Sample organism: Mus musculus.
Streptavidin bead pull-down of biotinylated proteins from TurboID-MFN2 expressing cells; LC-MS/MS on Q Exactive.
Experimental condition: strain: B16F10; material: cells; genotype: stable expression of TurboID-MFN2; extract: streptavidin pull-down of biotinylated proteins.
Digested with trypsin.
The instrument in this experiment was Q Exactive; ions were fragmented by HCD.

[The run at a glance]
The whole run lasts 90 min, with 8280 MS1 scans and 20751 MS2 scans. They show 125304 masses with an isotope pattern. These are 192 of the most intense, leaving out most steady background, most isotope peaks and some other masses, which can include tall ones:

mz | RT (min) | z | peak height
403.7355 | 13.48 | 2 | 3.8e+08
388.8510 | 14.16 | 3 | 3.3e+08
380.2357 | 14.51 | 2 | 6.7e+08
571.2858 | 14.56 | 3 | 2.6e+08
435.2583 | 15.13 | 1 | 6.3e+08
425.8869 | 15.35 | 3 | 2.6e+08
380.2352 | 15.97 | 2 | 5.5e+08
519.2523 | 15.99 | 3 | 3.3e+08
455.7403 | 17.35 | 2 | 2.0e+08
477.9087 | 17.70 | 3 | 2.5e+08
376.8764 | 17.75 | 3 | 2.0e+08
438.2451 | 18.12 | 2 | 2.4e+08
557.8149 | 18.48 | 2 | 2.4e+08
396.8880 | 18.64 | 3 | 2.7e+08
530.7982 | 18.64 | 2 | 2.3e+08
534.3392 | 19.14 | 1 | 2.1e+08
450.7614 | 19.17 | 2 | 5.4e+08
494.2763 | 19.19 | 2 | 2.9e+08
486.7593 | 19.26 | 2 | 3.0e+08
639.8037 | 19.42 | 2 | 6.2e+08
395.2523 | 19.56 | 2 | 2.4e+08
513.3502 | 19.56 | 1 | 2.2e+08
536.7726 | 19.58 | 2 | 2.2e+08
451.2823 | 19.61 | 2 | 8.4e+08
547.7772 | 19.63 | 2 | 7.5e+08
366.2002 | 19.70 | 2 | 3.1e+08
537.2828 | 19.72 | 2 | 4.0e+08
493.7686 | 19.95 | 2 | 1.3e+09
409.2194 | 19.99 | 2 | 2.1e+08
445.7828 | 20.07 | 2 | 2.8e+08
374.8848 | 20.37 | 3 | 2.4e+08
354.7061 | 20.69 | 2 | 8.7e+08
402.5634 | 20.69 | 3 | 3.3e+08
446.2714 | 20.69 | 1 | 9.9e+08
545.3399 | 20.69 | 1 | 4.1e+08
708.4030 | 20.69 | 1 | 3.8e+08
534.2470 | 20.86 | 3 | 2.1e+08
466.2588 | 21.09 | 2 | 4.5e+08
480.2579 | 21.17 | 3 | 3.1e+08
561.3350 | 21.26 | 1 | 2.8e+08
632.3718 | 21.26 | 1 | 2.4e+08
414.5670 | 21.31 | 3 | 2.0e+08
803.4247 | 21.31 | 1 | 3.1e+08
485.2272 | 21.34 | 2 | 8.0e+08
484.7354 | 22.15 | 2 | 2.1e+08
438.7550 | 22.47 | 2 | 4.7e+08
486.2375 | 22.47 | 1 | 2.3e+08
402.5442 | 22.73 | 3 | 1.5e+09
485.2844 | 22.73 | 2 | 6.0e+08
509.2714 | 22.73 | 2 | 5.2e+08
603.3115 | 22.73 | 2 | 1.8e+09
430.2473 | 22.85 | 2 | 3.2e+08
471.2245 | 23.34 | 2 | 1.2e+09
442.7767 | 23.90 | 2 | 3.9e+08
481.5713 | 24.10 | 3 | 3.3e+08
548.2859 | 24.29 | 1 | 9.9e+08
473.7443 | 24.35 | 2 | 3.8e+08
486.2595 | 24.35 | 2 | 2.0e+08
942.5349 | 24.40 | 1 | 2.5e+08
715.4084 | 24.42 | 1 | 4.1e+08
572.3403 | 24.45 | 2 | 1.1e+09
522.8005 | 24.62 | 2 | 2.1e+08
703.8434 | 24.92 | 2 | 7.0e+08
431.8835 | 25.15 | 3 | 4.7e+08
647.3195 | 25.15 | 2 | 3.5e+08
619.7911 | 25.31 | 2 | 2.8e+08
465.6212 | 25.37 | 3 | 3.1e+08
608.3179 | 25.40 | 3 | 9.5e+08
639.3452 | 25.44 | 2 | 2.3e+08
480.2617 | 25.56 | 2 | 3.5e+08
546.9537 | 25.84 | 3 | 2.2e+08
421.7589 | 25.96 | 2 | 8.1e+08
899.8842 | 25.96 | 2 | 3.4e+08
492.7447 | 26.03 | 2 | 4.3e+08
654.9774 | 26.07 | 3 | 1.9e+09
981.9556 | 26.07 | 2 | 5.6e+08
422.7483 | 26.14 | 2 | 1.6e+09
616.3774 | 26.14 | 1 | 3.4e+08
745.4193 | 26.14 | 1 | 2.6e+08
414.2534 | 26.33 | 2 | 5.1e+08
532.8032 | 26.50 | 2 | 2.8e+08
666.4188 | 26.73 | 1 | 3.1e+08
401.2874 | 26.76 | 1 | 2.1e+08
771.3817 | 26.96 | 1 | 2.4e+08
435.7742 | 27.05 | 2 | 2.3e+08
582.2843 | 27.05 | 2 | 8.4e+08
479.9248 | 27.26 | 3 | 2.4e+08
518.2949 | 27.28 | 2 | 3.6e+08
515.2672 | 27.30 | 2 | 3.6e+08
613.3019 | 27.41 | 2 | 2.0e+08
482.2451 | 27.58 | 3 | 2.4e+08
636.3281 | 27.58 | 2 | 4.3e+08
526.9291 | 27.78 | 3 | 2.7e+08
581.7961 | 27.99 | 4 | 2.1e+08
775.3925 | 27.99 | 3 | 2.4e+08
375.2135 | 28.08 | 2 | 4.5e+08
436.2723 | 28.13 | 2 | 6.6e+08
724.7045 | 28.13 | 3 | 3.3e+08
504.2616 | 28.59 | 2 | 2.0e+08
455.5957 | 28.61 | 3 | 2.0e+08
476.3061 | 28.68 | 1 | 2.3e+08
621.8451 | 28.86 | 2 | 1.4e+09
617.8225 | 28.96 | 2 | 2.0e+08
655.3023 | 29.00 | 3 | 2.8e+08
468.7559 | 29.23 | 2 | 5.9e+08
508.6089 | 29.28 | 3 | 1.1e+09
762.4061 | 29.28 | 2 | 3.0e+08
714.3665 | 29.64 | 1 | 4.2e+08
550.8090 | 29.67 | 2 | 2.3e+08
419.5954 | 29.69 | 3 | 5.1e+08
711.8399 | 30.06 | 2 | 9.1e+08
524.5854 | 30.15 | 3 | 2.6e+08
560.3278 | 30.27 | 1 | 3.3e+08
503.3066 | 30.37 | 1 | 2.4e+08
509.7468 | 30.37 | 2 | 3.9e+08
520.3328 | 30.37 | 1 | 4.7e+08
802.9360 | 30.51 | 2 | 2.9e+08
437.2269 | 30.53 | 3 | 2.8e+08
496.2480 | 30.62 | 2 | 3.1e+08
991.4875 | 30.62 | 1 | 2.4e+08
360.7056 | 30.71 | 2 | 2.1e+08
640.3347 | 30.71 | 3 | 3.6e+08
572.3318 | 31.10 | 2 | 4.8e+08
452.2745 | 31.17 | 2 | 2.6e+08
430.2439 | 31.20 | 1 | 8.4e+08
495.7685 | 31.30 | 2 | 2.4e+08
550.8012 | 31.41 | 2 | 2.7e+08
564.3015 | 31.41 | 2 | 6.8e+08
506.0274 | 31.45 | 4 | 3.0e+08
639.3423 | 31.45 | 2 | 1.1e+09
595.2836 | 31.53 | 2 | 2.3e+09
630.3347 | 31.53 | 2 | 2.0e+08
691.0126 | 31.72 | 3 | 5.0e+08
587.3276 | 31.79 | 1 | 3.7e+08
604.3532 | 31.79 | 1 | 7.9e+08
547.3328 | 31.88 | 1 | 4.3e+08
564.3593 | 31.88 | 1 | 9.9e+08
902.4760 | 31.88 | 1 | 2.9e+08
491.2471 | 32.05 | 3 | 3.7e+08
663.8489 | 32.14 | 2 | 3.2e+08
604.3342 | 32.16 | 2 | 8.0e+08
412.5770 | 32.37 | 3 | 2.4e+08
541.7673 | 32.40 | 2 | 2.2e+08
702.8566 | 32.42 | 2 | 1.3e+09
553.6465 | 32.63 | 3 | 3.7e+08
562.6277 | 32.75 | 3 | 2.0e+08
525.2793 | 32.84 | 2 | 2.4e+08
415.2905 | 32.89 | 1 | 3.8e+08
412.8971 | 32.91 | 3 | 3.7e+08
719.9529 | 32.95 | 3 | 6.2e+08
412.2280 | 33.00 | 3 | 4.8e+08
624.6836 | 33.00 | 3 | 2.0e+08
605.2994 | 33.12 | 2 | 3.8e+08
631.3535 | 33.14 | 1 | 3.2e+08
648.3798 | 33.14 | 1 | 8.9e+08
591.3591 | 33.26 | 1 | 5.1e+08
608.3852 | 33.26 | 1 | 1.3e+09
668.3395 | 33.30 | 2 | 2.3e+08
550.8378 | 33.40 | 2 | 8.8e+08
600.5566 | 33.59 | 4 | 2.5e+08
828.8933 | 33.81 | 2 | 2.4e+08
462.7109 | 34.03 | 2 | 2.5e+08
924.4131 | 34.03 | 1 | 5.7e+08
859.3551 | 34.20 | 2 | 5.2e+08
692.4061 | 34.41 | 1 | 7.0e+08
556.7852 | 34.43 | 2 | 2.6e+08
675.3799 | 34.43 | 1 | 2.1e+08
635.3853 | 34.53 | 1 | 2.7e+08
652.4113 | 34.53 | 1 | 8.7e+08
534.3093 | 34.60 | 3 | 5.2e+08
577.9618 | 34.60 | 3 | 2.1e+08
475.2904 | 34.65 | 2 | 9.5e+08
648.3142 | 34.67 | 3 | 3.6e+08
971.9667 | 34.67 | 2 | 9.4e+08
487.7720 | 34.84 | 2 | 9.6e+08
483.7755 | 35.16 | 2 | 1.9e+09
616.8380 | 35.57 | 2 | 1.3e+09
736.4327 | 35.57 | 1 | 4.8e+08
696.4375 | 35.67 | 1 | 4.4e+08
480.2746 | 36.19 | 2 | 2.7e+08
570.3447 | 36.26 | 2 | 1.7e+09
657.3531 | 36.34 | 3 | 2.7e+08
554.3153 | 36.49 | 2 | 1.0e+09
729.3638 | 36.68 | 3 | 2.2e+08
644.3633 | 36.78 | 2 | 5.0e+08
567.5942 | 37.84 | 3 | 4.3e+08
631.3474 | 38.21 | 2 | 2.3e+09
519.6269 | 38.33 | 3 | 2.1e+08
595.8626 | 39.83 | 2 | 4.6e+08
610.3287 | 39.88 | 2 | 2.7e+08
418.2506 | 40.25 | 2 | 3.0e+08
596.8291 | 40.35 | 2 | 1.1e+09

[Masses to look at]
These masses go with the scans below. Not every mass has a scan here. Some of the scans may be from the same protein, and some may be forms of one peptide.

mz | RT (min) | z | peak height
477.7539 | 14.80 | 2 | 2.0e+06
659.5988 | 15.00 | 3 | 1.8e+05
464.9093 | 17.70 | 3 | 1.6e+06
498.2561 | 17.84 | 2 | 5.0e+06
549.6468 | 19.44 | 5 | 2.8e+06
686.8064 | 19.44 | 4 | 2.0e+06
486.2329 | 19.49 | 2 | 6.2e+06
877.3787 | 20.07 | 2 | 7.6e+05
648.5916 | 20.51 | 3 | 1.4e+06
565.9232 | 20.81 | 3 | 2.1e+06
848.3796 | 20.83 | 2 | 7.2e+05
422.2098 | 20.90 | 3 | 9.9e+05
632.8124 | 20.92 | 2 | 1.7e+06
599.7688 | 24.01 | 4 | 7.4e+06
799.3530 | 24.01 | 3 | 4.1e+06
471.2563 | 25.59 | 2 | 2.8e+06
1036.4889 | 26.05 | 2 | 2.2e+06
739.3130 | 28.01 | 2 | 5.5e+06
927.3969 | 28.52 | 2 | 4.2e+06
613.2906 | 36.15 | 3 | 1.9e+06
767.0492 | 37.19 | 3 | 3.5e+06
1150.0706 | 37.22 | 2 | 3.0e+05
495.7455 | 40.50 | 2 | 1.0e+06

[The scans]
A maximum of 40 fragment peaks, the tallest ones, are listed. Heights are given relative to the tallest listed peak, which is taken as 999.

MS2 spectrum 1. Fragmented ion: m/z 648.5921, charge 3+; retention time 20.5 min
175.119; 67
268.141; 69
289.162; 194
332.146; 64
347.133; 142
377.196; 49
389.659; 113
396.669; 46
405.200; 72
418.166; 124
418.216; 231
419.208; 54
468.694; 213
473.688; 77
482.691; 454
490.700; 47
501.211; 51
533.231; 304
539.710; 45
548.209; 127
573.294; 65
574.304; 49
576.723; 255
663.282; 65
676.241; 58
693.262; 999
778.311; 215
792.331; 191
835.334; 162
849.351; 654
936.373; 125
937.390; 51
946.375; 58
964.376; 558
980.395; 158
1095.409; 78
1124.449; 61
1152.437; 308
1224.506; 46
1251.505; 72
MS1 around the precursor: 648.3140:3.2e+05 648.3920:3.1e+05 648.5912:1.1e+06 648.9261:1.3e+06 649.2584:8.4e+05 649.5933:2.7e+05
Leading candidate: [Gln->pyro-Glu]-QRHEEDGEMGVC[Carbamidomethyl]DEGGR, 99%
Identified fragments:
* 175.119 = y1
* 268.141 = b2
* 289.162 = y3
* 332.146 = b5^2
* 347.133 = y6^2
* 389.659 = b6^2
* 396.669 = y7^2
* 405.200 = b3
* 418.166 = b7^2
* 473.688 = b8-H2O^2
* 482.691 = b8^2
* 490.700 = y9^2
* 533.231 = y5
* 548.209 = b9^2
* 576.723 = b10^2
* 663.282 = b5
* 676.241 = y6-NH3
* 693.262 = y6
* 778.311 = b6
* 792.331 = y7
* 835.334 = b7
* 849.351 = y8
* 964.376 = b8
* 980.395 = y9
* 1095.409 = b9
* 1124.449 = a10
* 1152.437 = b10
* 1251.505 = b11

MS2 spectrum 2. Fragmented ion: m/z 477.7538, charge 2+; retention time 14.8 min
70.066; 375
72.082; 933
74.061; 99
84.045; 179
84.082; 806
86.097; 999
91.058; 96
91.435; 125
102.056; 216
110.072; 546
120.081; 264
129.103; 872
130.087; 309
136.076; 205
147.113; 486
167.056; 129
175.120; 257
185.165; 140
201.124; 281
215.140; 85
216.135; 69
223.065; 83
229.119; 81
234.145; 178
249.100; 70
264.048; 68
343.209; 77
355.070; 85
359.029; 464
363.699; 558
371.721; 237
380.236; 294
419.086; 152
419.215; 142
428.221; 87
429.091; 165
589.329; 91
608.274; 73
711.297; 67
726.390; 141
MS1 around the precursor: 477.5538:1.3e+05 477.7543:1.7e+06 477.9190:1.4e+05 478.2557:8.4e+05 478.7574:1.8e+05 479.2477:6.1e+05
Leading candidate: VEHQNLSK, 99%
Identified fragments:
* 72.082 = imm V
* 84.045 = imm E-H2O
* 84.082 = imm K-NH3
* 86.097 = imm L/I
* 102.056 = imm E
* 110.072 = imm H
* 129.103 = y1-H2O
* 130.087 = y1-NH3
* 147.113 = y1
* 201.124 = a2
* 216.135 = y2-H2O
* 229.119 = b2
* 234.145 = y2
* 363.699 = y6^2
* 419.215 = y7-H2O^2
* 428.221 = y7^2
* 589.329 = y5
* 608.274 = b5
* 726.390 = y6

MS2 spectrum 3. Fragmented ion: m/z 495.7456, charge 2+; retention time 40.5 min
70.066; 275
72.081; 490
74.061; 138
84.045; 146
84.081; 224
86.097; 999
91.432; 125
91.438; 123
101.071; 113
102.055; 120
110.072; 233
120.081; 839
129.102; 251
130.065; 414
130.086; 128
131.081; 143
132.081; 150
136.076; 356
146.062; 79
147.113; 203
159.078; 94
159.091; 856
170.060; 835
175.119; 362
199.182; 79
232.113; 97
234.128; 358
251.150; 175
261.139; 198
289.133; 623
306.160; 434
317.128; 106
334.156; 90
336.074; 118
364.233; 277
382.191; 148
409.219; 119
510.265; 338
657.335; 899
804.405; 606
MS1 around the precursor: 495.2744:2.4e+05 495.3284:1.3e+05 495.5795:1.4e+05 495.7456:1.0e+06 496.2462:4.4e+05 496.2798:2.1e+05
Leading candidate: WFFTYAR, 99%
Identified fragments:
* 74.061 = imm T
* 120.081 = imm F
* 136.076 = imm Y
* 159.091 = imm W
* 175.119 = y1
* 306.160 = a2
* 334.156 = b2
* 409.219 = y3
* 510.265 = y4
* 657.335 = y5
* 804.405 = y6

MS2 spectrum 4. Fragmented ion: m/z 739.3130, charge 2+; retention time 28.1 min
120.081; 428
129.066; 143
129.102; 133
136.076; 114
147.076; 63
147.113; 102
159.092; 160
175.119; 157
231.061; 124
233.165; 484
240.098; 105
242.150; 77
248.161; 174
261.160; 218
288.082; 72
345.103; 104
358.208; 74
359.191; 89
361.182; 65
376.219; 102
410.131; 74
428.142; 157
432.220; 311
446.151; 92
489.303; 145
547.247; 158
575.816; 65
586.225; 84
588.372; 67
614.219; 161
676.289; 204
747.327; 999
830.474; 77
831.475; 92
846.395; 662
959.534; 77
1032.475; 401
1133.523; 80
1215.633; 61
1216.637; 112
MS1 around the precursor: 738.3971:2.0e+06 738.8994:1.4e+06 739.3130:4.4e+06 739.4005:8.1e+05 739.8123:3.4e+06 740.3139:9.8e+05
Leading candidate: DDGGTWVAEDAGER, 99%
Identified fragments:
* 129.066 = internal-AG
* 159.092 = imm W
* 175.119 = y1
* 231.061 = b2
* 288.082 = b3
* 345.103 = b4
* 361.182 = y3
* 428.142 = b5-H2O
* 432.220 = y4
* 446.151 = b5
* 547.247 = y5
* 614.219 = b6-H2O
* 676.289 = y6
* 747.327 = y7
* 846.395 = y8
* 1032.475 = y9
* 1133.523 = y10
Likely also present: FLEQQNQVLQTK, charge 2, m/z 738.40; its peaks: y1 147.113, y2 248.161, b2 261.160, y3 376.219, y4 489.303, y5 588.372, y7 830.474, y10 1215.633

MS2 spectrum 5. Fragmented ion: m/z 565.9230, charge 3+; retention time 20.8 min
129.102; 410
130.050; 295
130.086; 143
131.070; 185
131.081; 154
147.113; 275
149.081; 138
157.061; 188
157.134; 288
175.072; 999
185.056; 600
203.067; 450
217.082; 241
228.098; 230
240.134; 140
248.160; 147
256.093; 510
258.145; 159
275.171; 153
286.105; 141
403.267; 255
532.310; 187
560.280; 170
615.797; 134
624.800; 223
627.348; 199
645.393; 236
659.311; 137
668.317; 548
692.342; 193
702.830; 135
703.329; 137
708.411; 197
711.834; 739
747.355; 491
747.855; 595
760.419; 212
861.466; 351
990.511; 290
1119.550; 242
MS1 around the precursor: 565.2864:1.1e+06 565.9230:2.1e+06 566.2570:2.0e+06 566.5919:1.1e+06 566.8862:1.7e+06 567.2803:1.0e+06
Leading candidate: DSASSEEETDLEKQK, 99%
Identified fragments:
* 129.102 = y1-H2O
* 130.086 = y1-NH3
* 147.113 = y1
* 175.072 = a2
* 185.056 = b2-H2O
* 203.067 = b2
* 217.082 = internal-SE
* 256.093 = b3-H2O
* 258.145 = y2-NH3
* 275.171 = y2
* 403.267 = y3
* 532.310 = y4
* 560.280 = y9^2
* 615.797 = y10-H2O^2
* 624.800 = y10^2
* 645.393 = y5
* 659.311 = y11-H2O^2
* 668.317 = y11^2
* 702.830 = y12-H2O^2
* 703.329 = y12-H2O^2 isotope
* 711.834 = y12^2
* 747.355 = y13^2
* 747.855 = y13^2 isotope
* 760.419 = y6
* 861.466 = y7
* 990.511 = y8
* 1119.550 = y9

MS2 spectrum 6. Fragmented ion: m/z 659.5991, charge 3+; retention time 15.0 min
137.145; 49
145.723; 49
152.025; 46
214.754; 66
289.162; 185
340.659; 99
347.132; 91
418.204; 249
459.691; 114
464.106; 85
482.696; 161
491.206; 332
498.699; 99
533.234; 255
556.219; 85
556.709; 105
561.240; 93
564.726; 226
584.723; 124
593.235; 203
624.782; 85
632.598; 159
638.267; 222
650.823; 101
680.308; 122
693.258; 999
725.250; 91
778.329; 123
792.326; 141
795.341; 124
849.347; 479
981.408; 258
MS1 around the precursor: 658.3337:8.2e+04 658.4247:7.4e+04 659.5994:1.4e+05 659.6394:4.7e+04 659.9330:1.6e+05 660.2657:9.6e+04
Against scan 1, the neutral mass is about 33.02 Da heavier. Recurring here: that scan's y3, y5, y6, y6^2, y7 and y8. Shifted by that mass, divided by the ion's charge: scan 1's b9^2 to 564.726, b10^2 to 593.235.
Leading candidate: QRHEEDGEM[Oxidation]GVC[Carbamidomethyl]DEGGR, 99%
Identified fragments:
* 289.162 = y3
* 340.659 = b5^2
* 347.132 = y6^2
* 418.204 = y4
* 482.696 = b8-NH3^2
* 491.206 = b8^2
* 498.699 = y9^2
* 533.234 = y5
* 556.219 = b9-NH3^2
* 564.726 = b9^2
* 584.723 = b10-NH3^2
* 593.235 = b10^2
* 638.267 = prec-CH4SO^3
* 680.308 = b5
* 693.258 = y6
* 792.326 = y7
* 795.341 = b6
* 849.347 = y8
* 981.408 = b8

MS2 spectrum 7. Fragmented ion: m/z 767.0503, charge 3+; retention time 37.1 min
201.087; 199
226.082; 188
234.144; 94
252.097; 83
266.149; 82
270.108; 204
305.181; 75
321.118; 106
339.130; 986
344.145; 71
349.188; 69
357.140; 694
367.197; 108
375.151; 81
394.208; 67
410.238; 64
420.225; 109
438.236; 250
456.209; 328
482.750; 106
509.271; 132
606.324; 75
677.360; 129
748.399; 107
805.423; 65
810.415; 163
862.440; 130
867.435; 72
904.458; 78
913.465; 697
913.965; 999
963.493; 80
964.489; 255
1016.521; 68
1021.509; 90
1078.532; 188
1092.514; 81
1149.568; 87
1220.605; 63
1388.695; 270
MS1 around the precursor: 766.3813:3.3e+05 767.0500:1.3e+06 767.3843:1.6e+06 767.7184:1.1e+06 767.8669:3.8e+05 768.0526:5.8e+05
Leading candidate: [Acetyl]-ASSSVPPATAPAAAGGPGPGFGFASK, 99%
Identified fragments:
* 201.087 = b2
* 234.144 = y2
* 266.149 = internal-PPA
* 270.108 = b3-H2O
* 305.181 = y3
* 357.140 = b4-H2O
* 367.197 = internal-PPAT
* 375.151 = b4
* 438.236 = internal-PPATA
* 456.209 = b5-H2O
* 482.750 = y10^2
* 509.271 = y5
* 810.415 = y8
* 867.435 = y9
* 904.458 = y21-H2O^2
* 913.465 = y21^2
* 913.965 = y21^2 isotope
* 964.489 = y10
* 1021.509 = y11
* 1078.532 = y12
* 1149.568 = y13
* 1220.605 = y14
* 1388.695 = y16

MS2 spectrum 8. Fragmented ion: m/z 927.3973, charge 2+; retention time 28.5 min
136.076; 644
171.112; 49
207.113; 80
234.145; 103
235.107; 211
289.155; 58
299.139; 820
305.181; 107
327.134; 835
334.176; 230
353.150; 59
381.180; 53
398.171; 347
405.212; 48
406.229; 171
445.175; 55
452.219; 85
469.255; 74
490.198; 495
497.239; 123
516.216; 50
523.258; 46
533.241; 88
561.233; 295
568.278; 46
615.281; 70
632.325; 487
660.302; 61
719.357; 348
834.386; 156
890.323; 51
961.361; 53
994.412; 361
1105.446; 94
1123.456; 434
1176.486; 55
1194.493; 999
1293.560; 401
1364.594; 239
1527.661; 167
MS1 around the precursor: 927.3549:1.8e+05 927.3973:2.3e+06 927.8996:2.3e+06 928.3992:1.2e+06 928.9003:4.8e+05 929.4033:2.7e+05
Leading candidate: YYYAVAEC[Carbamidomethyl]DSPETASK, 99%
Identified fragments:
* 136.076 = imm Y
* 171.112 = internal-AV
* 207.113 = internal-YA-CO
* 234.145 = y2
* 235.107 = internal-YA
* 299.139 = a2
* 305.181 = y3
* 327.134 = b2
* 334.176 = internal-YAV
* 398.171 = internal-YYA
* 405.212 = internal-YAVA
* 406.229 = y4
* 490.198 = b3
* 497.239 = internal-YYAV
* 533.241 = a4
* 561.233 = b4
* 632.325 = y6
* 660.302 = b5
* 719.357 = y7
* 834.386 = y8
* 994.412 = y9
* 1105.446 = y10-H2O
* 1123.456 = y10
* 1176.486 = y11-H2O
* 1194.493 = y11
* 1293.560 = y12
* 1364.594 = y13
* 1527.661 = y14

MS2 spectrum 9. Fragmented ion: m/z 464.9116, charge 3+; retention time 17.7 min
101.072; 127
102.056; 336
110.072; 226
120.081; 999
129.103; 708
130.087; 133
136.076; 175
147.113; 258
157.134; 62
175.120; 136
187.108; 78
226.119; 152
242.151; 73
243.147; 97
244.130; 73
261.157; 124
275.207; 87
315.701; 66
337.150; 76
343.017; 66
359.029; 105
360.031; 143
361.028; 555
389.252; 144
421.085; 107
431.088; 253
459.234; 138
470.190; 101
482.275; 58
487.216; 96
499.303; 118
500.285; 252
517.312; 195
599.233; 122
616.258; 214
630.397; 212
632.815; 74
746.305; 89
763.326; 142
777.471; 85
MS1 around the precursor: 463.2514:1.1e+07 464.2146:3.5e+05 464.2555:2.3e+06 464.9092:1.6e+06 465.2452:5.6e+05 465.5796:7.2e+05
Leading candidate: KDNEEFLQNKK, 90%
Identified fragments:
* 101.072 = imm Q
* 102.056 = imm E
* 120.081 = imm F
* 129.103 = y1-H2O
* 130.087 = y1-NH3
* 147.113 = y1
* 226.119 = b2-H2O
* 242.151 = internal-LQ
* 243.147 = internal-NK
* 244.130 = b2
* 275.207 = y2
* 315.701 = y5^2
* 389.252 = y3
* 459.234 = prec-NH3^3
* 470.190 = b4-NH3
* 487.216 = b4
* 499.303 = y4-H2O
* 500.285 = y4-NH3
* 517.312 = y4
* 599.233 = b5-NH3
* 616.258 = b5
* 630.397 = y5
* 632.815 = y10^2
* 746.305 = b6-NH3
* 763.326 = b6
* 777.471 = y6

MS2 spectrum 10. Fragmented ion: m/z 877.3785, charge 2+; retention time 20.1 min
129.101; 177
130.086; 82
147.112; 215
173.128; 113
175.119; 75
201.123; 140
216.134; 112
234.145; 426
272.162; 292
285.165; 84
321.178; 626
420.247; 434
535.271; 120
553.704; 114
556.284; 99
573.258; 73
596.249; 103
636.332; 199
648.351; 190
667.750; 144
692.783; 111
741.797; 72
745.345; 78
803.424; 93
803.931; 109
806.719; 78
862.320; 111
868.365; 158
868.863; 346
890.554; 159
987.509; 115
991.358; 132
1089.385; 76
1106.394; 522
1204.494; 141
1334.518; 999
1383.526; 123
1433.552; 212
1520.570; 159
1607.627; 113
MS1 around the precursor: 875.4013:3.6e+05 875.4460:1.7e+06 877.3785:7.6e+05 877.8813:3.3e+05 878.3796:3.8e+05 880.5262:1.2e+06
Leading candidate: RQQC[Carbamidomethyl]C[Carbamidomethyl]EEDLDVSSK, 99%
Identified fragments:
* 129.101 = y1-H2O
* 130.086 = y1-NH3
* 147.112 = y1
* 216.134 = y2-H2O
* 234.145 = y2
* 285.165 = b2
* 321.178 = y3
* 420.247 = y4
* 535.271 = y5
* 553.704 = b8^2
* 573.258 = b4
* 648.351 = y6
* 667.750 = b10^2
* 862.320 = b6
* 868.365 = prec-H2O^2
* 868.863 = prec-NH3^2
* 991.358 = b7
* 1089.385 = b8-NH3
* 1106.394 = b8
* 1334.518 = b10
* 1433.552 = b11
* 1607.627 = b13

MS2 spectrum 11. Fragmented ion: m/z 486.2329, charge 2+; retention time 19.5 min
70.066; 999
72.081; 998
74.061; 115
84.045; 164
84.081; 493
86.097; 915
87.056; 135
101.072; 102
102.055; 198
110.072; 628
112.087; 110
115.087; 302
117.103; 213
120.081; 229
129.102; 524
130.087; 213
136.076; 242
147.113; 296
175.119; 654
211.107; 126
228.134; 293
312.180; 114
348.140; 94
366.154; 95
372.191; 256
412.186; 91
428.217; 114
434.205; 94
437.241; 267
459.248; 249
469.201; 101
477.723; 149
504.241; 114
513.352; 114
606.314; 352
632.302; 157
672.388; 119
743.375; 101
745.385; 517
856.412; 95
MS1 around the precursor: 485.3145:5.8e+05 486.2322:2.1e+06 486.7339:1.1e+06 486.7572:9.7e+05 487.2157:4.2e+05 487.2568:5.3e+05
Leading candidate: NNHFFHR, 99%
Identified fragments:
* 87.056 = a1
* 110.072 = imm H
* 112.087 = imm R-NH3
* 120.081 = imm F
* 175.119 = y1
* 312.180 = y2
* 348.140 = b3-H2O
* 366.154 = b3
* 372.191 = y5^2
* 459.248 = y3
* 477.723 = prec-NH3^2
* 606.314 = y4
* 743.375 = y5

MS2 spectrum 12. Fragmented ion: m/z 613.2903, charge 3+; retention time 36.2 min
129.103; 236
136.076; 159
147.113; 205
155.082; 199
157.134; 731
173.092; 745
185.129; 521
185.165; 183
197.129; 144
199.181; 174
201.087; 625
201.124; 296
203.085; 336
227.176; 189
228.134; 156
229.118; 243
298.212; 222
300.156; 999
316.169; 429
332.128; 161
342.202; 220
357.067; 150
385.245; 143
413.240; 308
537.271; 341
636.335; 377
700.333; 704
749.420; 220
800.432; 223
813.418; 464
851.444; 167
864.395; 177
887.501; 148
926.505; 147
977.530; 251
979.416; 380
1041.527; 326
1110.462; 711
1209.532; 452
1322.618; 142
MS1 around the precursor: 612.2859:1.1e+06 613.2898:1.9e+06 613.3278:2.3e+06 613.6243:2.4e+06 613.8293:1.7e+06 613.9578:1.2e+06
Leading candidate: AEMALLVMDEEEDSKK, 99%
Identified fragments:
* 129.103 = y1-H2O
* 147.113 = y1
* 173.092 = a2
* 201.087 = b2
* 298.212 = internal-ALL
* 316.169 = internal-MAL
* 332.128 = b3
* 864.395 = y7
* 979.416 = y8
* 1110.462 = y9
* 1209.532 = y10
* 1322.618 = y11
Likely also present: ALDLLYGM[Oxidation]VSK, charge 2, m/z 613.33; its peaks: b2 185.129, b3 300.156, b4 413.240, y5 537.271, y6 700.333, y7 813.418, y8 926.505, y9 1041.527

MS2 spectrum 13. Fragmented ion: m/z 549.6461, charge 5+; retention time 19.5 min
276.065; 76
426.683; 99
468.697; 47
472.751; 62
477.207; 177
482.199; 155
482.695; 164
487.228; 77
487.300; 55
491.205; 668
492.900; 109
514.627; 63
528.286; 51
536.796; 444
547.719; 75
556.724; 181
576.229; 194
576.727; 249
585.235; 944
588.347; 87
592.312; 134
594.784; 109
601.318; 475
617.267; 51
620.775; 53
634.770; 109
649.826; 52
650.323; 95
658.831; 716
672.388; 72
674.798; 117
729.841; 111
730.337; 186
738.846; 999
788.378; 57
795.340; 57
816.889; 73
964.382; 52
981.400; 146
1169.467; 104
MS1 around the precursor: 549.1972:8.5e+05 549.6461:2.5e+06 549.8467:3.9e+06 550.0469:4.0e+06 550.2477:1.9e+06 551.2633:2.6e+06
Compared with scan 6, this peptide measures about 767.42 Da heavier. The peaks in common include scan 6's b6, b8 and b8^2.
Leading candidate: QRHEEDGEMGVC[Carbamidomethyl]DEGGRDVTSRPK, 90%
Identified fragments:
* 276.065 = internal-C[Carbamidomethyl]D
* 426.683 = b7^2
* 482.199 = b8-H2O^2
* 482.695 = b8-NH3^2
* 487.300 = y4
* 491.205 = b8^2
* 492.900 = y13^3
* 528.286 = y10-NH3^2
* 536.796 = y10^2
* 547.719 = b9-H2O^2
* 556.724 = b9^2
* 576.229 = b10-H2O^2
* 576.727 = b10-NH3^2
* 585.235 = b10^2
* 588.347 = y5
* 592.312 = y11-H2O^2
* 601.318 = y11^2
* 634.770 = b11^2
* 649.826 = y12-H2O^2
* 650.323 = y12-NH3^2
* 658.831 = y12^2
* 729.841 = y13-H2O^2
* 730.337 = y13-NH3^2
* 738.846 = y13^2
* 788.378 = y14^2
* 795.340 = b6
* 816.889 = y15^2
* 964.382 = b8-NH3
* 981.400 = b8
* 1169.467 = b10

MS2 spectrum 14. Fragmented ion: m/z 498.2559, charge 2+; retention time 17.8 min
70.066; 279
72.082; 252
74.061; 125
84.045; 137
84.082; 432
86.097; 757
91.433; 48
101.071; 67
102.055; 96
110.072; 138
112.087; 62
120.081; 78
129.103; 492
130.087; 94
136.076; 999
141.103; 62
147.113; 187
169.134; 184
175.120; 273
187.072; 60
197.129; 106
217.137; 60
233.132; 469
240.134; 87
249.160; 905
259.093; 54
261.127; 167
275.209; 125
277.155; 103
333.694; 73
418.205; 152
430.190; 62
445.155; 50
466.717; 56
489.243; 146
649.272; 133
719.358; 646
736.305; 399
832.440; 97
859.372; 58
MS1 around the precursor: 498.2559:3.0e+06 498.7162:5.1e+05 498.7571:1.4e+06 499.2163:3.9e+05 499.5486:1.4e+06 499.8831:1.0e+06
Leading candidate: YIGEEEKK, 95%
Identified fragments:
* 84.045 = imm E-H2O
* 84.082 = imm K-NH3
* 86.097 = imm L/I
* 102.055 = imm E
* 129.103 = y1-H2O
* 130.087 = y1-NH3
* 136.076 = imm Y
* 147.113 = y1
* 187.072 = internal-GE
* 249.160 = a2
* 259.093 = internal-EE
* 275.209 = y2
* 277.155 = b2
* 445.155 = internal-GEEE
* 719.358 = y6
* 832.440 = y7

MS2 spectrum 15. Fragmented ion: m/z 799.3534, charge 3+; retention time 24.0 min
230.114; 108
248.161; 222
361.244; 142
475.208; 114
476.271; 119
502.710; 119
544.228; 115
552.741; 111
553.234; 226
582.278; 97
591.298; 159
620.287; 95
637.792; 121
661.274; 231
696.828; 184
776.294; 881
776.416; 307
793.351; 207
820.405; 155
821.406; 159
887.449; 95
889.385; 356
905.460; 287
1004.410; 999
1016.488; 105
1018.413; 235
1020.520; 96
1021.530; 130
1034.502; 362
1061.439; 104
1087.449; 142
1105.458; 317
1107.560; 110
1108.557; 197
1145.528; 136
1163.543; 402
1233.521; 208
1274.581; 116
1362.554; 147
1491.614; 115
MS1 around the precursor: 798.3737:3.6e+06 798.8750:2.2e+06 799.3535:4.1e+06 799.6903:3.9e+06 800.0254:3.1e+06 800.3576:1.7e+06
Leading candidate: RGTC[Carbamidomethyl]GEDLDTQEEEGKDDLTK, 99%
Identified fragments:
* 230.114 = internal-TQ
* 248.161 = y2
* 361.244 = y3
* 475.208 = b4
* 476.271 = y4
* 502.710 = b9^2
* 544.228 = b10-H2O^2
* 553.234 = b10^2
* 582.278 = y10^2
* 591.298 = y5
* 637.792 = y11-NH3^2
* 661.274 = b6
* 696.828 = y12^2
* 776.294 = b7
* 776.416 = y7
* 793.351 = prec-H2O^3
* 887.449 = y8-H2O
* 889.385 = b8
* 905.460 = y8
* 1004.410 = b9
* 1016.488 = y9-H2O
* 1018.413 = b18^2
* 1034.502 = y9
* 1087.449 = b10-H2O
* 1105.458 = b10
* 1145.528 = y10-H2O
* 1163.543 = y10
* 1233.521 = b11
* 1274.581 = y11-NH3
* 1362.554 = b12
* 1491.614 = b13

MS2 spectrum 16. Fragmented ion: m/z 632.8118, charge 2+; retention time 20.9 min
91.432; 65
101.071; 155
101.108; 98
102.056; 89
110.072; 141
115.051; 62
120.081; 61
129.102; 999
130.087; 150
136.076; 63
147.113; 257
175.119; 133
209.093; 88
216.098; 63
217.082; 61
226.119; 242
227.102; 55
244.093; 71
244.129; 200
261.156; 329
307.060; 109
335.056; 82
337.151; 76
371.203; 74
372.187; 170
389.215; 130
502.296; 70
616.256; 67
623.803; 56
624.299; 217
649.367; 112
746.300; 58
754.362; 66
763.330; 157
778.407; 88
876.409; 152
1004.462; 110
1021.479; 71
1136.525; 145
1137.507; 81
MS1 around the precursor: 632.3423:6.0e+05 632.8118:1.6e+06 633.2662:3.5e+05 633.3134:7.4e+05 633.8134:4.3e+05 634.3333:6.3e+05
Compared with scan 9, the neutral mass is about 128.10 Da lighter. Recurring here: that scan's b2, b5, b6 and y1. Moved by the same mass: that scan's y3 to 261.156 (y2 here), y4 to 389.215 (y3 here), y5 to 502.296 (y4 here), y6 to 649.367 (y5 here).
Leading candidate: KDNEEFLQNK, 99%
Identified fragments:
* 101.071 = imm Q
* 101.108 = a1
* 102.056 = imm E
* 120.081 = imm F
* 129.102 = y1-H2O
* 130.087 = y1-NH3
* 147.113 = y1
* 216.098 = internal-NE-CO
* 226.119 = b2-H2O
* 227.102 = b2-NH3
* 244.093 = internal-NE
* 244.129 = b2
* 261.156 = y2
* 371.203 = y3-H2O
* 372.187 = y3-NH3
* 389.215 = y3
* 502.296 = y4
* 616.256 = b5
* 623.803 = prec-H2O^2
* 624.299 = prec-NH3^2
* 649.367 = y5
* 746.300 = b6-NH3
* 763.330 = b6
* 778.407 = y6
* 876.409 = b7
* 1004.462 = b8
* 1021.479 = y8
* 1136.525 = y9

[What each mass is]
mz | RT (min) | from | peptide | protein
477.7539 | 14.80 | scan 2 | VEHQNLSK | Esf1
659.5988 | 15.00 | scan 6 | QRHEEDGEM[Oxidation]GVC[Carbamidomethyl]DEGGR | Gpatch4
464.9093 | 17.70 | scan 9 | KDNEEFLQNKK | Esf1
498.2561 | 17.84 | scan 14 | YIGEEEKK | Pip4k2c
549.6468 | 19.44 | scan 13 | QRHEEDGEMGVC[Carbamidomethyl]DEGGRDVTSRPK | Gpatch4
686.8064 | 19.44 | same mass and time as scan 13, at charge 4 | QRHEEDGEMGVC[Carbamidomethyl]DEGGRDVTSRPK | Gpatch4
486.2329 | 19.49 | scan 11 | NNHFFHR | Pip4k2c
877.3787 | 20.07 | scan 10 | RQQC[Carbamidomethyl]C[Carbamidomethyl]EEDLDVSSK | Gpatch4
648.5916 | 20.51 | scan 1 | [Gln->pyro-Glu]-QRHEEDGEMGVC[Carbamidomethyl]DEGGR | Gpatch4
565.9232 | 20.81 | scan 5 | DSASSEEETDLEKQK | Esf1
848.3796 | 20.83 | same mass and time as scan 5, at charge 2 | DSASSEEETDLEKQK | Esf1
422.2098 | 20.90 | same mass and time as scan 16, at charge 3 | KDNEEFLQNK | Esf1
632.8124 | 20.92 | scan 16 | KDNEEFLQNK | Esf1
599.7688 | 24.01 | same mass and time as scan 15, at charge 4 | RGTC[Carbamidomethyl]GEDLDTQEEEGKDDLTK | Gpatch4
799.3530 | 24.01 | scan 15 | RGTC[Carbamidomethyl]GEDLDTQEEEGKDDLTK | Gpatch4
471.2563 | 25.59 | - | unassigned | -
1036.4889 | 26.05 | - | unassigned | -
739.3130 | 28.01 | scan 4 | DDGGTWVAEDAGER | Gpatch4
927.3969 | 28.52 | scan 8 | YYYAVAEC[Carbamidomethyl]DSPETASK | Esf1
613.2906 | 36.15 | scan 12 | AEMALLVMDEEEDSKK | Esf1
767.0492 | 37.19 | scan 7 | [Acetyl]-ASSSVPPATAPAAAGGPGPGFGFASK | Pip4k2c
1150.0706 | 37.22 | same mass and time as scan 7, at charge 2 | [Acetyl]-ASSSVPPATAPAAAGGPGPGFGFASK | Pip4k2c
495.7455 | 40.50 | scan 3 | WFFTYAR | Tsr1

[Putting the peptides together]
- Scans 1, 4, 6, 10, 13 and 15: 5 peptides of G patch domain-containing protein 4 (Gpatch4, Q3TFK5). These scans cover residues 290-313, 330-350 and 363-390 of its 415 residues.
- Scans 2, 5, 8, 9, 12 and 16: 6 peptides of ESF1 homolog (Esf1, Q3V1V3). These scans cover residues 159-169, 427-442, 685-715 and 723-730 of its 845 residues.
- Scans 7, 11 and 14: 3 peptides of Phosphatidylinositol 5-phosphate 4-kinase type-2 gamma (Pip4k2c, Q91XU3). These scans cover residues 2-27, 85-91 and 253-260 of its 421 residues.